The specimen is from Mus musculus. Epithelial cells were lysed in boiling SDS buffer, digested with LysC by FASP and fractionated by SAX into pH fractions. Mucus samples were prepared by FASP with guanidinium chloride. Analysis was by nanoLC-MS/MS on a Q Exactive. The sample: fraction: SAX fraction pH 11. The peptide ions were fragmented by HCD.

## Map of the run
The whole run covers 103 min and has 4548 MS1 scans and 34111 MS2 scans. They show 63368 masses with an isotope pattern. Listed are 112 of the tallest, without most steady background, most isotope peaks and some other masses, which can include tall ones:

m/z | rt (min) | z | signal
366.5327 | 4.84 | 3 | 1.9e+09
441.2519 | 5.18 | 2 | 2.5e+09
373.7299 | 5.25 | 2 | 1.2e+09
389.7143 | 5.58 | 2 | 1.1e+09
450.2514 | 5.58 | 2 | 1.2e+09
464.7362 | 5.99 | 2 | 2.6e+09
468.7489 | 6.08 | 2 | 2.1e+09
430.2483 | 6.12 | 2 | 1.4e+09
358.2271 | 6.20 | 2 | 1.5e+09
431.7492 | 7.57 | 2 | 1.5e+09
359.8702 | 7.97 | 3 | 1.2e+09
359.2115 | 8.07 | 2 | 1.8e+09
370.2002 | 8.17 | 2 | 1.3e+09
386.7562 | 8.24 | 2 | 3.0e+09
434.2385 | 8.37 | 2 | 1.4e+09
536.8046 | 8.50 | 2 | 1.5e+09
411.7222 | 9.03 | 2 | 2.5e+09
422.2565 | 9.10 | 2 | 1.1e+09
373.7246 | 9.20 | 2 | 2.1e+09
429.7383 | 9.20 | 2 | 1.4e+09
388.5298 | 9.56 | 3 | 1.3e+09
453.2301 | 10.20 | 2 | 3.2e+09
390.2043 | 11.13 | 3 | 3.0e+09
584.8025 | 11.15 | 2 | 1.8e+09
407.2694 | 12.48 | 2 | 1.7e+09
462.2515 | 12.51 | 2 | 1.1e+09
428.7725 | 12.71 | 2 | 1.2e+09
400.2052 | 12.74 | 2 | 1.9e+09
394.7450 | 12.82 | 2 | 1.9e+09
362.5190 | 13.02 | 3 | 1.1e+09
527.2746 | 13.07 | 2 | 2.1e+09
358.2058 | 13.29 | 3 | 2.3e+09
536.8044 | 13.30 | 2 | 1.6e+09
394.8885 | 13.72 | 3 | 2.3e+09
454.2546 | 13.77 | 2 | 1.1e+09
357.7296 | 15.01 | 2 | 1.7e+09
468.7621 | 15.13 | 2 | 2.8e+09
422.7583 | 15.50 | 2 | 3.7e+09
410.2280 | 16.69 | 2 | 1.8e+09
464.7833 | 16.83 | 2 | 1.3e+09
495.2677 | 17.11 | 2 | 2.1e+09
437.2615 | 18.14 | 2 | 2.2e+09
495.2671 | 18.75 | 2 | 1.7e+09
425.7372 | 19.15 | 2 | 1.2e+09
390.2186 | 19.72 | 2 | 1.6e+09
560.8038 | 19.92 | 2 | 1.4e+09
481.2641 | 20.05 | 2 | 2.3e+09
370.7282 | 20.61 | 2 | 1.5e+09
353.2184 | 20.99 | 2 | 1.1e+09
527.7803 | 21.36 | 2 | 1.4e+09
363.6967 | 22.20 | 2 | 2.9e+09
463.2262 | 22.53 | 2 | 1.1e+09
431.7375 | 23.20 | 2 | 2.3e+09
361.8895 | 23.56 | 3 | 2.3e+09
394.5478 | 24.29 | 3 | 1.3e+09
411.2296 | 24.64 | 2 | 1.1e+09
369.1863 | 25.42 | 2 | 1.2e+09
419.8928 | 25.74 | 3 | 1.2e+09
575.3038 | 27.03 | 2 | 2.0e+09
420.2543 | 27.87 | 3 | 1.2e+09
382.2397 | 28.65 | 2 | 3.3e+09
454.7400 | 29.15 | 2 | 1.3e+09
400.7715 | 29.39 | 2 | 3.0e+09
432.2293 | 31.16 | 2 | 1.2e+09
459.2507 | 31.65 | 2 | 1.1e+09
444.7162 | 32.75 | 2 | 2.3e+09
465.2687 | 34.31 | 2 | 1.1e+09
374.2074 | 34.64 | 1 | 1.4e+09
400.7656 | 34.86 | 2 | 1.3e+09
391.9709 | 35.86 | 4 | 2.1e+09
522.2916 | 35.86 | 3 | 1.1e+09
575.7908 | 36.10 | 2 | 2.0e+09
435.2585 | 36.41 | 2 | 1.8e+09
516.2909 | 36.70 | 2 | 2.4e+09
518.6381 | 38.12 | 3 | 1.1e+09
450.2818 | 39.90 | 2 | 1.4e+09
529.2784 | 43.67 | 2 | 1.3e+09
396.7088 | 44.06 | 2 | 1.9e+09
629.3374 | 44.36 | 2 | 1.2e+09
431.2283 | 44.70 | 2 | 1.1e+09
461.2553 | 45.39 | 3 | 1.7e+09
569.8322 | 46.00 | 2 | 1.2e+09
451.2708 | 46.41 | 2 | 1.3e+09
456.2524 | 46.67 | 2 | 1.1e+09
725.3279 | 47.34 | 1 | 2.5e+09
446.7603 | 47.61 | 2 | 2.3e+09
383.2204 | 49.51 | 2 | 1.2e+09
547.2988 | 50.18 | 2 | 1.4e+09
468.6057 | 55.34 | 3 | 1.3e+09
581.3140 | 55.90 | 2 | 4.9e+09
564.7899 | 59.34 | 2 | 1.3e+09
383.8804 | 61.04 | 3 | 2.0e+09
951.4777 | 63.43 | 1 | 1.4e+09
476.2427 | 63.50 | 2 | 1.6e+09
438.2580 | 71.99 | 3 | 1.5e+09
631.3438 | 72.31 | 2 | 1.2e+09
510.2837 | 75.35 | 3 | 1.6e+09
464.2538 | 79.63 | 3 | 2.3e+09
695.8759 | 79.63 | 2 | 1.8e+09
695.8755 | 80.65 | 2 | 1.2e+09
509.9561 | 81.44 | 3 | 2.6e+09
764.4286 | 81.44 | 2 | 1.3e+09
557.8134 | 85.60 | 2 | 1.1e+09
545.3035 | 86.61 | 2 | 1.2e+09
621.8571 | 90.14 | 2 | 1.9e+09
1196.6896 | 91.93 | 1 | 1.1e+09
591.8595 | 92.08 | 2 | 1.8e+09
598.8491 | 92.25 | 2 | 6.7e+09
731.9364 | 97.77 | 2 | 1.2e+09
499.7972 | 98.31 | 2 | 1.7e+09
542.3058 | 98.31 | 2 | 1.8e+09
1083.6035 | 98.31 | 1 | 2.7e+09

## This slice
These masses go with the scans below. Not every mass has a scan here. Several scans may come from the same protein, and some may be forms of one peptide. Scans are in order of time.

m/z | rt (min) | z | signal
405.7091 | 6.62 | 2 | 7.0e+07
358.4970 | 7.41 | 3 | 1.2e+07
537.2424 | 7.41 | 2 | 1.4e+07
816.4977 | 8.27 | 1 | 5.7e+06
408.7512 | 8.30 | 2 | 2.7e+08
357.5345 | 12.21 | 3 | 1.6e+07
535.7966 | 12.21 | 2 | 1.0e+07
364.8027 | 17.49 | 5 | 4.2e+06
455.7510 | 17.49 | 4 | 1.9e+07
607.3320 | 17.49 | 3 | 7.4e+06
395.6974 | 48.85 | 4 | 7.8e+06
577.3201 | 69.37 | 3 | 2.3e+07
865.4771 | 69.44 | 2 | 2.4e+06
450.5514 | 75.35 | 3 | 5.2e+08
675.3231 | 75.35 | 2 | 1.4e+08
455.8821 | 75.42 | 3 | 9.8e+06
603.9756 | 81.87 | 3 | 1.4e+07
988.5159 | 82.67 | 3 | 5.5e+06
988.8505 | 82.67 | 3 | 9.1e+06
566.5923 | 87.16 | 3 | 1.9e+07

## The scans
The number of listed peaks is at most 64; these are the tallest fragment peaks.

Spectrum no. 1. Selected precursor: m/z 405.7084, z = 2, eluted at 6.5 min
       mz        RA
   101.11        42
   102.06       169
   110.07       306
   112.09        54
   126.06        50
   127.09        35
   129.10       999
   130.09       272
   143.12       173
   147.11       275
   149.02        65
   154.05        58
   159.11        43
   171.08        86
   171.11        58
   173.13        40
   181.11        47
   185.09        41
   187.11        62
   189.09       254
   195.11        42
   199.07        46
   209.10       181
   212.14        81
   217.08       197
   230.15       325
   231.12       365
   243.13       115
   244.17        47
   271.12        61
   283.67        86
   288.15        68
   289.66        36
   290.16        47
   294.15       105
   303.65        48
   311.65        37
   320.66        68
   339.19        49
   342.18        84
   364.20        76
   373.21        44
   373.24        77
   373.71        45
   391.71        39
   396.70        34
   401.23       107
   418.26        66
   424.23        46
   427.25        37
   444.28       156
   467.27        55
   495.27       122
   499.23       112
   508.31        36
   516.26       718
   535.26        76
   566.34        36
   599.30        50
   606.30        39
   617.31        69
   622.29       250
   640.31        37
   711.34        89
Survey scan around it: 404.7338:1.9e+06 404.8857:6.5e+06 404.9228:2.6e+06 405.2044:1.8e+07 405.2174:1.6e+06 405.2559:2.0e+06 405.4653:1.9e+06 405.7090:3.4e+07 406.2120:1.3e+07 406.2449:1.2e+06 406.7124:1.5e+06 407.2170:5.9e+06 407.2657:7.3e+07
Identified fragments: -
Peptide: no reliable match

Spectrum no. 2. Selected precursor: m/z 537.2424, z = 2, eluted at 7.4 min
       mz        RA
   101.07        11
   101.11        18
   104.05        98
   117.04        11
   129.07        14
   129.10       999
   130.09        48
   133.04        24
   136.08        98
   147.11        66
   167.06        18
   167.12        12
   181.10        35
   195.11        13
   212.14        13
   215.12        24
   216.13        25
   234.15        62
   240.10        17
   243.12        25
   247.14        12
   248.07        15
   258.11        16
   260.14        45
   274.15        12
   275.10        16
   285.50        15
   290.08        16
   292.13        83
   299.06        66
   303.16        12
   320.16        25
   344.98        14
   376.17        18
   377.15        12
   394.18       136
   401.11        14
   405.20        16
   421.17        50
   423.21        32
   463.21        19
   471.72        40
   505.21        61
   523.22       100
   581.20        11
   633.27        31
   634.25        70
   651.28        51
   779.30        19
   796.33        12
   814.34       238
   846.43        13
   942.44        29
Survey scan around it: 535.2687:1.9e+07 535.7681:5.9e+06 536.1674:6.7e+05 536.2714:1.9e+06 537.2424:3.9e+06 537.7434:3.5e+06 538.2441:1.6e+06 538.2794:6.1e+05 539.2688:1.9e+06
Identified fragments: imm. Q at 101.07; imm. K at 101.11; imm. M at 104.05; y1-H2O at 129.10; y1-NH3 at 130.09; imm. C(cam) at 133.04; imm. Y at 136.08; y1 at 147.11; y2-H2O at 216.13; y2 at 234.15; internal QE-H2O at 240.10; b2-NH3 at 243.12; internal C(cam)S at 248.07; internal QE at 258.11; b2 at 260.14; internal EC(cam) at 290.08; internal YQ at 292.13; y3-H2O at 376.17; y3-NH3 at 377.15; y3 at 394.18; b3-H2O at 405.20; internal YQE at 421.17; b3 at 423.21; y7-NH3++ at 463.21; y7++ at 471.72; y4-H2O at 505.21; y4 at 523.22; internal YQEC(cam) at 581.20; y5-H2O at 633.27; y5-NH3 at 634.25; y5 at 651.28; y6-H2O at 796.33; y6 at 814.34; y7 at 942.44
Peptide: MKYQEC(cam)SK (prob. 99%)

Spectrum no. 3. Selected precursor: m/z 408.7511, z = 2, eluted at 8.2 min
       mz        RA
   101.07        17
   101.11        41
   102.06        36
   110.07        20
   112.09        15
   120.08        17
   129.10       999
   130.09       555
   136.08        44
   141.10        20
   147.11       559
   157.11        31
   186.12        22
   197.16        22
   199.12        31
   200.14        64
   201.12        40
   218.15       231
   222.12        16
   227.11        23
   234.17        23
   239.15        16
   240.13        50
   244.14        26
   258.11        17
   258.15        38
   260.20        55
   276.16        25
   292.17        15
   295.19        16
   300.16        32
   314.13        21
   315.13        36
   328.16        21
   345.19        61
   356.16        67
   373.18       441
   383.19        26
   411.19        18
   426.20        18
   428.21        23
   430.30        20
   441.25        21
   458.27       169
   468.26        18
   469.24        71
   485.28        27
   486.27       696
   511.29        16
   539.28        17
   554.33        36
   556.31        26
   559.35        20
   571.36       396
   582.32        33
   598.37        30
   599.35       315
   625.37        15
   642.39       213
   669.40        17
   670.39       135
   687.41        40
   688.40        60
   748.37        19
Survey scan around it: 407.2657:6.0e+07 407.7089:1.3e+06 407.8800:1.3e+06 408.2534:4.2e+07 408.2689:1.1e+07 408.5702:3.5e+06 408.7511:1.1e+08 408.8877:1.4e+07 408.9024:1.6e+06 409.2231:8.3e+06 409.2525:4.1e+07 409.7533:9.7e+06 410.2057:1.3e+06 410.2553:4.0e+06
Identified fragments: imm. K at 101.11; imm. E at 102.06; imm. R-NH3 at 112.09; y1-H2O at 129.10; y1-NH3 at 130.09; y1 at 147.11; y2-H2O at 200.14; y2-NH3 at 201.12; y2 at 218.15; b2-NH3 at 227.11; b2 at 244.14; a3 at 345.19; b3-NH3 at 356.16; b3 at 373.18; a4 at 458.27; b4-H2O at 468.26; b4-NH3 at 469.24; b4 at 486.27; a5 at 571.36; b5-NH3 at 582.32; b5 at 599.35; a6 at 642.39; b6 at 670.39
Peptide: RSELIAK (prob. 99%)

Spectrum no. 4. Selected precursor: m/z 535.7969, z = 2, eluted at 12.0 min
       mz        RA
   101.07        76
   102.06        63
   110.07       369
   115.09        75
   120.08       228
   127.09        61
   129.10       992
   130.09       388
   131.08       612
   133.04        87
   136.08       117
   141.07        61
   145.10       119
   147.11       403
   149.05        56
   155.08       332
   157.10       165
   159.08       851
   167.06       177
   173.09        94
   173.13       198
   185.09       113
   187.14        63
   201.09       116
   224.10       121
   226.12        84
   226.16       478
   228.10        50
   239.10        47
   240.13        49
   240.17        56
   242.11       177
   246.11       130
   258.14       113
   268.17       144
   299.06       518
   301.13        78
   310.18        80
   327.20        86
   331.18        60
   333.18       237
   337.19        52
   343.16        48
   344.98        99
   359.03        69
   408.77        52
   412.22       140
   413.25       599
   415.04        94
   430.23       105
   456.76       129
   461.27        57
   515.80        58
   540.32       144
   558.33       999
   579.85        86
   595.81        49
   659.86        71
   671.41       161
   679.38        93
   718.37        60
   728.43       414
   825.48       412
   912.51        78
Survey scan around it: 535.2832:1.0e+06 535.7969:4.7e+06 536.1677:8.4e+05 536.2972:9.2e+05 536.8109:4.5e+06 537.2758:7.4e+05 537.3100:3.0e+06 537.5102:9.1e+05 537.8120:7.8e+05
Identified fragments: imm. E at 102.06; internal PG-CO at 127.09; y1-H2O at 129.10; y1-NH3 at 130.09; a2 at 131.08; b2-H2O at 141.07; y1 at 147.11; internal PG at 155.08; internal SP-CO at 157.10; b2 at 159.08; internal SP at 185.09; internal SPG-H2O at 224.10; internal PK at 226.16; b3-H2O at 228.10; internal SPG at 242.11; b3 at 246.11; y2-H2O at 258.14; internal PGL at 268.17; y6-H2O++ at 327.20; y3 at 333.18; b4 at 343.16; internal PKGE at 412.22; y8++ at 413.25; y9++ at 456.76; y4 at 461.27; y5-H2O at 540.32; y5 at 558.33; y6 at 671.41; y7 at 728.43; y8 at 825.48; y9 at 912.51
Peptide: SASPGLPKGEK (prob. 99%)

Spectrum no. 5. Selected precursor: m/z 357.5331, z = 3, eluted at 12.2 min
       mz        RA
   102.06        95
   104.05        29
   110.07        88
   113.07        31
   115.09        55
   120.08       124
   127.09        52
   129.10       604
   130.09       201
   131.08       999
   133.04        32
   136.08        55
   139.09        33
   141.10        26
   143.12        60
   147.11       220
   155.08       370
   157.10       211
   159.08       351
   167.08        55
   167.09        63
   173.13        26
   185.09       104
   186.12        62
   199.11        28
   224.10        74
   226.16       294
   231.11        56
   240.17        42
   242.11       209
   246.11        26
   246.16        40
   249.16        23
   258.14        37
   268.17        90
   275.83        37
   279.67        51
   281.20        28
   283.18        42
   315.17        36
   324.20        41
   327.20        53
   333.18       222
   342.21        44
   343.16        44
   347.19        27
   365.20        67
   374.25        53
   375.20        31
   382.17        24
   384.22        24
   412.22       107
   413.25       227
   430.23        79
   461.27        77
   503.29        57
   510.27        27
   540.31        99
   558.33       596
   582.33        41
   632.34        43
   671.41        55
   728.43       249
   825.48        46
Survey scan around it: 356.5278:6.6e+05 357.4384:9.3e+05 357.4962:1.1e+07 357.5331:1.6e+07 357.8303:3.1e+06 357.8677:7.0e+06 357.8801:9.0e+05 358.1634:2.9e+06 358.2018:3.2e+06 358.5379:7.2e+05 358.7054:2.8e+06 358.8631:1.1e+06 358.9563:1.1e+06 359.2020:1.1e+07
The same neutral mass as scan 4, at another charge and at about the same time. Shared peaks include scan 4's y1, y3, y4, y5, y6, y7, y8 and y8++.
Identified fragments: imm. E at 102.06; internal PG-CO at 127.09; y1-H2O at 129.10; y1-NH3 at 130.09; a2 at 131.08; y1 at 147.11; internal PG at 155.08; internal SP-CO at 157.10; b2 at 159.08; internal SP-H2O at 167.08; y3++ at 167.09; internal SP at 185.09; internal KG at 186.12; internal SPG-H2O at 224.10; internal PK at 226.16; internal SPG at 242.11; b3 at 246.11; y2-H2O at 258.14; internal PGL at 268.17; y8+++ at 275.83; y5++ at 279.67; internal PKG at 283.18; y3-H2O at 315.17; y6-H2O++ at 327.20; y3 at 333.18; b4 at 343.16; b5-H2O at 382.17; internal PKGE at 412.22; y8++ at 413.25; y4 at 461.27; y5-H2O at 540.31; y5 at 558.33; y6 at 671.41; y7 at 728.43; y8 at 825.48
Peptide: SASPGLPKGEK (prob. 99%)

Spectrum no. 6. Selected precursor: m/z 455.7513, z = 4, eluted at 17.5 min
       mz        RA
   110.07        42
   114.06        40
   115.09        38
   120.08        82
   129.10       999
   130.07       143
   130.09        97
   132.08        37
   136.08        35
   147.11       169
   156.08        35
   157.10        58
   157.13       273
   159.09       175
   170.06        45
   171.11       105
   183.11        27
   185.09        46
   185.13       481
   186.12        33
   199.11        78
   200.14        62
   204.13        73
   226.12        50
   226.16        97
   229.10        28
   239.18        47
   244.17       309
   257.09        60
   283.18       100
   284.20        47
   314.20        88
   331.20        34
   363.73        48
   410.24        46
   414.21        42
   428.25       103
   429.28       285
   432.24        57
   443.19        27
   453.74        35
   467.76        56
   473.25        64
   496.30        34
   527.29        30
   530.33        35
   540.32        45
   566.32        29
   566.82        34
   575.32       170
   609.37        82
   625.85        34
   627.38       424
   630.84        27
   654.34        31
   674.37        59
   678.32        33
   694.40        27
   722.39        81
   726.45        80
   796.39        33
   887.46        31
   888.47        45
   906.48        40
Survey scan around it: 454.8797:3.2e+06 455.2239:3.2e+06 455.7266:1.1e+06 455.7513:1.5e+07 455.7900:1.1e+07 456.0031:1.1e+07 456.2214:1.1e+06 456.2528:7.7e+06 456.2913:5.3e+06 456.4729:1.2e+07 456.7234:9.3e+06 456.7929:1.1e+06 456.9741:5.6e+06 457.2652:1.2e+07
Identified fragments: y1-H2O at 129.10; y1-NH3 at 130.09; y1 at 147.11; y3-H2O++ at 157.10; imm. W at 159.09; b2-NH3 at 183.11; b2 at 200.14; y2-H2O at 226.16; y2 at 244.17; y3 at 331.20; y4-H2O at 410.24; y4 at 428.25; b4 at 473.25; internal PNRK at 496.30; y10-H2O++ at 566.32; y10-H2O++ isotope at 566.82; y10++ at 575.32; y11++ at 625.85; y6 at 654.34; y12++ at 674.37; internal PTPNRK at 694.40; internal PNRKPE at 722.39
Peptide: AKWSPTPNRKPEPSPK (prob. 99%)

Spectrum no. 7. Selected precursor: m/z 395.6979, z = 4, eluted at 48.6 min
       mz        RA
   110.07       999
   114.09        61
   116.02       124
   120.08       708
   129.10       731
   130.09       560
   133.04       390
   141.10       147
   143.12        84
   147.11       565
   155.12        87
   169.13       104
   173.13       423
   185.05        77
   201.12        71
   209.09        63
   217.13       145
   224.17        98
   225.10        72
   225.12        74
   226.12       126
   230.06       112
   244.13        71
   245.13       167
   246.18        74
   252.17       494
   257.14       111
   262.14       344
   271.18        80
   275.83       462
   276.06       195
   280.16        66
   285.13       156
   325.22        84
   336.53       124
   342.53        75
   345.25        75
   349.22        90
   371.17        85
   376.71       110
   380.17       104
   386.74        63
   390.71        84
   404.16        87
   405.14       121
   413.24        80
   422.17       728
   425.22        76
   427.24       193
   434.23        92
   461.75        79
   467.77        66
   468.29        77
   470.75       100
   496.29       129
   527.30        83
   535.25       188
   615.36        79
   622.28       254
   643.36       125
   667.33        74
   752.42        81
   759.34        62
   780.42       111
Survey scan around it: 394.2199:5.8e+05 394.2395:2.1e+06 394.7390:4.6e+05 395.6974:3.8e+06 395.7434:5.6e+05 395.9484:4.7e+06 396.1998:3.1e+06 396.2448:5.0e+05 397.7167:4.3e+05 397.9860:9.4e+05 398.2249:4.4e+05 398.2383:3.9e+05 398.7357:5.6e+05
Identified fragments: imm. H at 110.07; imm. F at 120.08; y1-H2O at 129.10; y1-NH3 at 130.09; imm. C(cam) at 133.04; y1 at 147.11; internal SL-CO at 173.13; internal SL at 201.12; internal PF-CO at 217.13; internal HS at 225.10; y2-H2O at 244.13; internal PF at 245.13; internal FH-CO at 257.14; y2 at 262.14; internal C(cam)D at 276.06; internal FH at 285.13; y6-H2O++ at 371.17; y6++ at 380.17; y3-H2O at 404.16; y3-NH3 at 405.14; y3 at 422.17; b4 at 527.30; y4 at 535.25; y5 at 622.28; y6 at 759.34
Peptide: (cam)-MIKPFFHSLC(cam)DK (prob. 65%); MIK(cam)PFFHSLC(cam)DK (prob. 10%)
Localization is not certain.

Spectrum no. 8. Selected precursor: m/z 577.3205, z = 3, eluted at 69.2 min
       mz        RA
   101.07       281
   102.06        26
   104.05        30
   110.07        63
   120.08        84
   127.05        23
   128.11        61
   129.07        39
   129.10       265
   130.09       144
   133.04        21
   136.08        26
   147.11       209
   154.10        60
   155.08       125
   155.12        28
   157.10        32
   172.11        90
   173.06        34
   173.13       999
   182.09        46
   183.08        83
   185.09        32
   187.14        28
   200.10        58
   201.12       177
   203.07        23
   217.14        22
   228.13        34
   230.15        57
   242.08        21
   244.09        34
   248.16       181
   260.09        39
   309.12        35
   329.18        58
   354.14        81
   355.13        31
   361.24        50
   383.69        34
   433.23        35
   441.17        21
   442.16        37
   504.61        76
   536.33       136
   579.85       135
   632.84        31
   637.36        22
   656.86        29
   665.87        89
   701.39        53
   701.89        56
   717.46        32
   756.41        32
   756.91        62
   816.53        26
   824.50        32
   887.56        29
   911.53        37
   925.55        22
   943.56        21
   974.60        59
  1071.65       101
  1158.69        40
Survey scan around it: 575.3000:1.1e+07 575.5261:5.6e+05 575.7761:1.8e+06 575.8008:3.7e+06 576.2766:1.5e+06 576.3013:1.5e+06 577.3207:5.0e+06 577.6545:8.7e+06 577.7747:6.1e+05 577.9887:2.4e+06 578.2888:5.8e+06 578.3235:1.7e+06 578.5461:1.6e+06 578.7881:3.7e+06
Identified fragments: imm. Q at 101.07; internal AG at 129.07; y1-H2O at 129.10; y1-NH3 at 130.09; y1 at 147.11; internal SP-CO at 157.10; internal QA-CO at 172.11; internal GD at 173.06; a2 at 173.13; internal SP at 185.09; internal QA at 200.10; b2 at 201.12; internal DS at 203.07; internal VQ at 228.13; y2-H2O at 230.15; internal GDS-H2O at 242.08; internal AGD at 244.09; y2 at 248.16; internal GDS at 260.09; b3 at 329.18; y3 at 361.24; y10++ at 536.33; y11++ at 579.85; y12++ at 637.36; y13-H2O++ at 656.86; y13++ at 665.87; y14++ at 701.39; y14++ isotope at 701.89; y6 at 717.46; y15-H2O++ at 756.41; y15-NH3++ at 756.91; y7 at 816.53; y8 at 887.56; y9 at 974.60; y10 at 1071.65; y11 at 1158.69
Peptide: TVQAGDSPSAVRSILTK (prob. 99%)

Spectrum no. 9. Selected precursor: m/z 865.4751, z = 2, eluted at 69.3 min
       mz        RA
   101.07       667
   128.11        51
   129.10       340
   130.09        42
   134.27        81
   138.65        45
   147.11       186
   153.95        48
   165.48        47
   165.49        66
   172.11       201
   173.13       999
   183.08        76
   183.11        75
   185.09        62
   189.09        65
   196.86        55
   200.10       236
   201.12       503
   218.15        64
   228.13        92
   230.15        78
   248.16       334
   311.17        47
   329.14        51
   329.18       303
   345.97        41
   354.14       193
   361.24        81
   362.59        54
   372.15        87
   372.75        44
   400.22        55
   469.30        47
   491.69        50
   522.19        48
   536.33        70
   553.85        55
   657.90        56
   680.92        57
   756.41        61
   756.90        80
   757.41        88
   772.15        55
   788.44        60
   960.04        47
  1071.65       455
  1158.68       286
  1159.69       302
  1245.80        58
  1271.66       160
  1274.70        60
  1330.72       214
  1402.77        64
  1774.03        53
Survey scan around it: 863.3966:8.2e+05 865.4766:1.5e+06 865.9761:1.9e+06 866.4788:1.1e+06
Same neutral mass as scan 8, in a different charge state and at about the same time. Shared peaks include scan 8's b2, b3, y1, y2, y3, y10, y10++ and y11.
Identified fragments: imm. Q at 101.07; y1-H2O at 129.10; y1-NH3 at 130.09; y1 at 147.11; internal QA-CO at 172.11; a2 at 173.13; b2-H2O at 183.11; internal SP at 185.09; internal QA at 200.10; b2 at 201.12; internal VQ at 228.13; y2-H2O at 230.15; y2 at 248.16; b3-H2O at 311.17; b3 at 329.18; y3 at 361.24; internal QAGD at 372.15; b4 at 400.22; y10++ at 536.33; y15-H2O++ at 756.41; y15-NH3++ at 756.90; y15-NH3++ isotope at 757.41; y10 at 1071.65; y11 at 1158.68; y11 isotope at 1159.69; y13 at 1330.72
Peptide: TVQAGDSPSAVRSILTK (prob. 99%)

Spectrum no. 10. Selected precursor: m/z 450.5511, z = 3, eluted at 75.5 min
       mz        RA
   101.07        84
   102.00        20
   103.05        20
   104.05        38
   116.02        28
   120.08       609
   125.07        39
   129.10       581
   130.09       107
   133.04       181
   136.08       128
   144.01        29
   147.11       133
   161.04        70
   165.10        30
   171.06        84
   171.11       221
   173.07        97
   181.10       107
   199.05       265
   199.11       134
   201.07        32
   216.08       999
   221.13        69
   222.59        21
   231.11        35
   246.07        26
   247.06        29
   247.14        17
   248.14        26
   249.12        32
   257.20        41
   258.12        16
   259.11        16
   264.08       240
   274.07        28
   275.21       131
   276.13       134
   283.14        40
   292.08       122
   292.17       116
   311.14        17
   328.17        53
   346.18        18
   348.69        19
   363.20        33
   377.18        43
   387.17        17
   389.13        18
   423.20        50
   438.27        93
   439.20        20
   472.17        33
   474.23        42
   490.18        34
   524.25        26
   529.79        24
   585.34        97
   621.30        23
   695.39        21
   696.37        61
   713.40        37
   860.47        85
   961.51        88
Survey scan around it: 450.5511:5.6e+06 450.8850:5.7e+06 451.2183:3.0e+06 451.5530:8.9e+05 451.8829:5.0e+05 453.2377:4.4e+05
Identified fragments: imm. Q at 101.07; imm. M at 104.05; imm. F at 120.08; y1-H2O at 129.10; y1-NH3 at 130.09; a1 at 133.04; imm. Y at 136.08; y1 at 147.11; y2-H2O at 257.20; a2 at 264.08; b2-H2O at 274.07; y2 at 275.21; b2 at 292.08; internal PTF-H2O at 328.17; internal PTF at 346.18; y5-NH3++ at 348.69; internal TFQ at 377.18; b3 at 389.13; internal FQF at 423.20; y3 at 438.27; internal QFY at 439.20; b4-H2O at 472.17; internal PTFQ at 474.23; b4 at 490.18; internal TFQF at 524.25; y8++ at 529.79; y4 at 585.34; internal PTFQF at 621.30; y5-NH3 at 696.37; y5 at 713.40; y6 at 860.47; y7 at 961.51
Peptide: C(cam)MPTFQFYKK (prob. 99%)

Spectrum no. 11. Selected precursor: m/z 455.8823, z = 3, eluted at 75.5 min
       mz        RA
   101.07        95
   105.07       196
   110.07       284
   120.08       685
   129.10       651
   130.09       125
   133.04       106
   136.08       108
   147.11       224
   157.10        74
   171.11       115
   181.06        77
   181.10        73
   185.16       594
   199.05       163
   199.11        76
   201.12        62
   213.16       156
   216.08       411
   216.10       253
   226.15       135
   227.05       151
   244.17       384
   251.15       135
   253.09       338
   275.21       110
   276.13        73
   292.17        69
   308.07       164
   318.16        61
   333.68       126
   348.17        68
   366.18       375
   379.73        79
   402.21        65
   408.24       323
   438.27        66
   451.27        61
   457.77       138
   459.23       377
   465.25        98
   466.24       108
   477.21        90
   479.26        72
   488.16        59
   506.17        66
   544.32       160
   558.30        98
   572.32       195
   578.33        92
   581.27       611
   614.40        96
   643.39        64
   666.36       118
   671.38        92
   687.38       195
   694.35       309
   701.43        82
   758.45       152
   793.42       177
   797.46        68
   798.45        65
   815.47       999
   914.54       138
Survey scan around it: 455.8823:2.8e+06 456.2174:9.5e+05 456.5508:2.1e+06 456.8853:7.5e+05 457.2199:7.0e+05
Against scan 10, this peptide measures about 15.99 Da heavier. The peaks in common include that scan's y1, y2 and y3. Shifted by that mass: that scan's b2 to 308.07, b4 to 506.17.
Identified fragments: imm. Q at 101.07; imm. F at 120.08; y1-H2O at 129.10; y1-NH3 at 130.09; a1 at 133.04; imm. Y at 136.08; y1 at 147.11; y2 at 275.21; b2 at 308.07; y3 at 438.27; b4-H2O at 488.16; b4 at 506.17
Peptide: C(cam)M(ox)PTFQFYKK (prob. 90%)
Looks chimeric with: SQIHDIVLVGGSTRIPK (4+), giving b2 at 216.10; y2 at 244.17; b4 at 466.24; b5 at 581.27; y5 at 614.40; b6 at 694.35; y6 at 701.43; y7 at 758.45; b7 at 793.42; y8 at 815.47; y9 at 914.54

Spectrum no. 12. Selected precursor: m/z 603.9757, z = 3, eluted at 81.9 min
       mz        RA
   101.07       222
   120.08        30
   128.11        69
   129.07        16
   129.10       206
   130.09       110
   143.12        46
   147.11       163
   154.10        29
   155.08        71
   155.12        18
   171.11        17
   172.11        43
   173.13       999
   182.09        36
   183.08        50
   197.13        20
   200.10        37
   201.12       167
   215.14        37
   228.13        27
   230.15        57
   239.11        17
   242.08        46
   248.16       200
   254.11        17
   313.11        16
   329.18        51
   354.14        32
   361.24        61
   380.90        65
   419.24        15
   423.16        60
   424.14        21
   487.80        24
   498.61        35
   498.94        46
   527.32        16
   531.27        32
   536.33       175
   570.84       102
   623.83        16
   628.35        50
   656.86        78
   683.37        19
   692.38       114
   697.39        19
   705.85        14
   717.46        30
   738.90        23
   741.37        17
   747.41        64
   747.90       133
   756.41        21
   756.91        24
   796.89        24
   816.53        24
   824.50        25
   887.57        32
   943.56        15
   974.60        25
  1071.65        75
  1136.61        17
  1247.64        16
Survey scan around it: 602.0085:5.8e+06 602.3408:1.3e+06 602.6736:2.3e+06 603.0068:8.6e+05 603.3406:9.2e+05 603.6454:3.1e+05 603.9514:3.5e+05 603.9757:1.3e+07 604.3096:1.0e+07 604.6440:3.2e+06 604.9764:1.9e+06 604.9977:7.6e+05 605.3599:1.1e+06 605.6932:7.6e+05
Compared with scan 8, the neutral mass is about 79.97 Da heavier. Shared peaks include scan 8's y2, y3, y6, y7, y8, y9, y10 and y10++. Moved by the same mass, divided by the ion's charge: scan 8's y13++ to 705.85, y14++ to 741.37.
Identified fragments: imm. Q at 101.07; internal AG at 129.07; y1-H2O at 129.10; y1-NH3 at 130.09; internal AV-CO at 143.12; y1 at 147.11; internal AV at 171.11; internal QA-CO at 172.11; a2 at 173.13; internal LT-H2O at 197.13; internal QA at 200.10; b2 at 201.12; internal LT at 215.14; internal VQ at 228.13; y2-H2O at 230.15; y2 at 248.16; b3 at 329.18; y3 at 361.24; y9++ at 487.80; y10-H2O++ at 527.32; y10++ at 536.33; y11-H3PO4++ at 570.84; y12-H3PO4++ at 628.35; y13-H3PO4++ at 656.86; y14-H3PO4++ at 692.38; y13++ at 705.85; y6 at 717.46; y14++ at 741.37; y15-H3PO4++ at 756.41; y15-H3PO4++ isotope at 756.91; y15-NH3++ at 796.89; y7 at 816.53; y8 at 887.57; y9 at 974.60; y10 at 1071.65
Peptide: TVQAGDS(ph)PSAVRSILTK (prob. 99%)

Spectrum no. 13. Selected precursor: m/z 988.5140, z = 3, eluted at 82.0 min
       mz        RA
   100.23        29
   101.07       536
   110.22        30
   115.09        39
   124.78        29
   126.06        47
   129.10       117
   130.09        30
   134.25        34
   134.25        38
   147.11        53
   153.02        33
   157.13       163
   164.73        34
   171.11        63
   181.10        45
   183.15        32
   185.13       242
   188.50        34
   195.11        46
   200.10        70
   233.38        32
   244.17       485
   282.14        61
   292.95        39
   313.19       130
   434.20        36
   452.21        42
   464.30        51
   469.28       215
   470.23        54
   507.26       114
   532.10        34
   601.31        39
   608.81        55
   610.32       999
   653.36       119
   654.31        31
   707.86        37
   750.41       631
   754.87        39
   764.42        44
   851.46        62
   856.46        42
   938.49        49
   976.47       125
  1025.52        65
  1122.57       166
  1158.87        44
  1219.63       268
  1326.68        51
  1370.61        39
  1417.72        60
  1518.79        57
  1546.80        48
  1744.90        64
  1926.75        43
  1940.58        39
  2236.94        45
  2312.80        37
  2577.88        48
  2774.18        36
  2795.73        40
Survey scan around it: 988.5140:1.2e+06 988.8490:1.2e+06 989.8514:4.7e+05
Identified fragments: imm. Q at 101.07; y1-H2O at 129.10; y1-NH3 at 130.09; y1 at 147.11; a2 at 157.13; b2 at 185.13; internal PP at 195.11; internal AQ at 200.10; y2 at 244.17; internal PPS at 282.14; b3 at 313.19; internal PPLR at 464.30; y4 at 469.28; internal PPSST at 470.23; internal PPSPQ at 507.26; y12-H2O++ at 601.31; y12++ at 610.32; y6 at 653.36; y7 at 750.41; y8 at 851.46; y9 at 938.49; y10 at 1025.52; y11 at 1122.57; y12 at 1219.63; y14 at 1417.72; b15 at 1546.80; b17 at 1744.90
Peptide: LAQPPLRPPSPMSSSPTPPSSTPPSPQPK (prob. 90%)

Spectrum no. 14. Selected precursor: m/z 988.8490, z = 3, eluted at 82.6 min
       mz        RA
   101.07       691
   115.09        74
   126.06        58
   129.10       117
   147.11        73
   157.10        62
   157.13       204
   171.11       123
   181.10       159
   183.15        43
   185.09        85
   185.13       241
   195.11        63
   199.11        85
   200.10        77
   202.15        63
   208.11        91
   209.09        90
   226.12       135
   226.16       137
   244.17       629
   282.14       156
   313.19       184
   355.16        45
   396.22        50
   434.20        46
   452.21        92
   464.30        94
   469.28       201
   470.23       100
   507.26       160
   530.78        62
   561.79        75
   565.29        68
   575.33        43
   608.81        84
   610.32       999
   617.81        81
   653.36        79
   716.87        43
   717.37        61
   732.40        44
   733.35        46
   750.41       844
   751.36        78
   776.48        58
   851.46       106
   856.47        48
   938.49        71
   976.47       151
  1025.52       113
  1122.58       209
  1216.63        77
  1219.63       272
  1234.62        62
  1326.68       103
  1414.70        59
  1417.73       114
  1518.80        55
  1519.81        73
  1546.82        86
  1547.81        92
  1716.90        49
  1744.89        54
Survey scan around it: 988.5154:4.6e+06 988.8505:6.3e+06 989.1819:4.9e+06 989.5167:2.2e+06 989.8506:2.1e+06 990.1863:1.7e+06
Identified fragments: imm. Q at 101.07; y1-H2O at 129.10; y1 at 147.11; internal PS-CO at 157.10; a2 at 157.13; internal PT-CO at 171.11; internal PT-H2O at 181.10; internal PS at 185.09; b2 at 185.13; internal PP at 195.11; internal PT at 199.11; internal AQ at 200.10; internal QP at 226.12; y2-H2O at 226.16; y2 at 244.17; internal PPS at 282.14; b3 at 313.19; internal PPLR at 464.30; y4 at 469.28; internal PPSST at 470.23; internal PPSPQ at 507.26; y11++ at 561.79; y12++ at 610.32; y6 at 653.36; y7-H2O at 732.40; y7 at 750.41; b7 at 776.48; y8 at 851.46; y9 at 938.49; y10 at 1025.52; y11 at 1122.58; y12 at 1219.63; y14 at 1417.73; a15 at 1518.80; a15 isotope at 1519.81; b15 at 1546.82; b15 isotope at 1547.81
Peptide: LAQPPLRPPSPMSSSPTPPSSTPPSPQPK with an M+1 precursor (prob. 99%)

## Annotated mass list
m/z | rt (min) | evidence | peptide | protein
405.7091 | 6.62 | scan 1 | not assigned | -
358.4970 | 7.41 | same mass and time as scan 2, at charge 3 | MKYQEC(cam)SK | Ppp5c
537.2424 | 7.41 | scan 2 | MKYQEC(cam)SK | Ppp5c
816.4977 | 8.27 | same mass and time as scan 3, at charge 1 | RSELIAK | Set
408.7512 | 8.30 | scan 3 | RSELIAK | Set
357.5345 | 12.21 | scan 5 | SASPGLPKGEK | Set
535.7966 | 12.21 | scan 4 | SASPGLPKGEK | Set
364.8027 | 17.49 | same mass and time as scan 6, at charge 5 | AKWSPTPNRKPEPSPK | Cdhr5
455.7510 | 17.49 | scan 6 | AKWSPTPNRKPEPSPK | Cdhr5
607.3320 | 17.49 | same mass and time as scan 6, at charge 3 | AKWSPTPNRKPEPSPK | Cdhr5
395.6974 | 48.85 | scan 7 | (cam)-MIKPFFHSLC(cam)DK (uncertain) | Txn, if the peptide is right
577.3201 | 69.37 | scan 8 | TVQAGDSPSAVRSILTK | Cdhr5
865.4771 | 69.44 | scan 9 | TVQAGDSPSAVRSILTK | Cdhr5
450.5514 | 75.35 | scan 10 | C(cam)MPTFQFYKK | Txn
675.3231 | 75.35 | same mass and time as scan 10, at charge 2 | C(cam)MPTFQFYKK | Txn
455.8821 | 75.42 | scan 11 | C(cam)M(ox)PTFQFYKK | Txn
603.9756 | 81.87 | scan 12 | TVQAGDS(ph)PSAVRSILTK | Cdhr5
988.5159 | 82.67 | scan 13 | LAQPPLRPPSPMSSSPTPPSSTPPSPQPK | Cdhr5
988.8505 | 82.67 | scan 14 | LAQPPLRPPSPMSSSPTPPSSTPPSPQPK with an M+1 precursor | Cdhr5
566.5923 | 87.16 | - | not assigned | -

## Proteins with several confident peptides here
- Scans 3, 4 and 5: 2 peptides of Protein SET (Set, Q9EQU5). These scans cover residues 28-38 and 83-89 of its 289 residues.
- Scans 6, 8, 9, 12, 13 and 14: 3 peptides of Cadherin-related family member 5 (Cdhr5, Q8VHF2). These scans cover residues 696-740 and 747-763 of its 831 residues.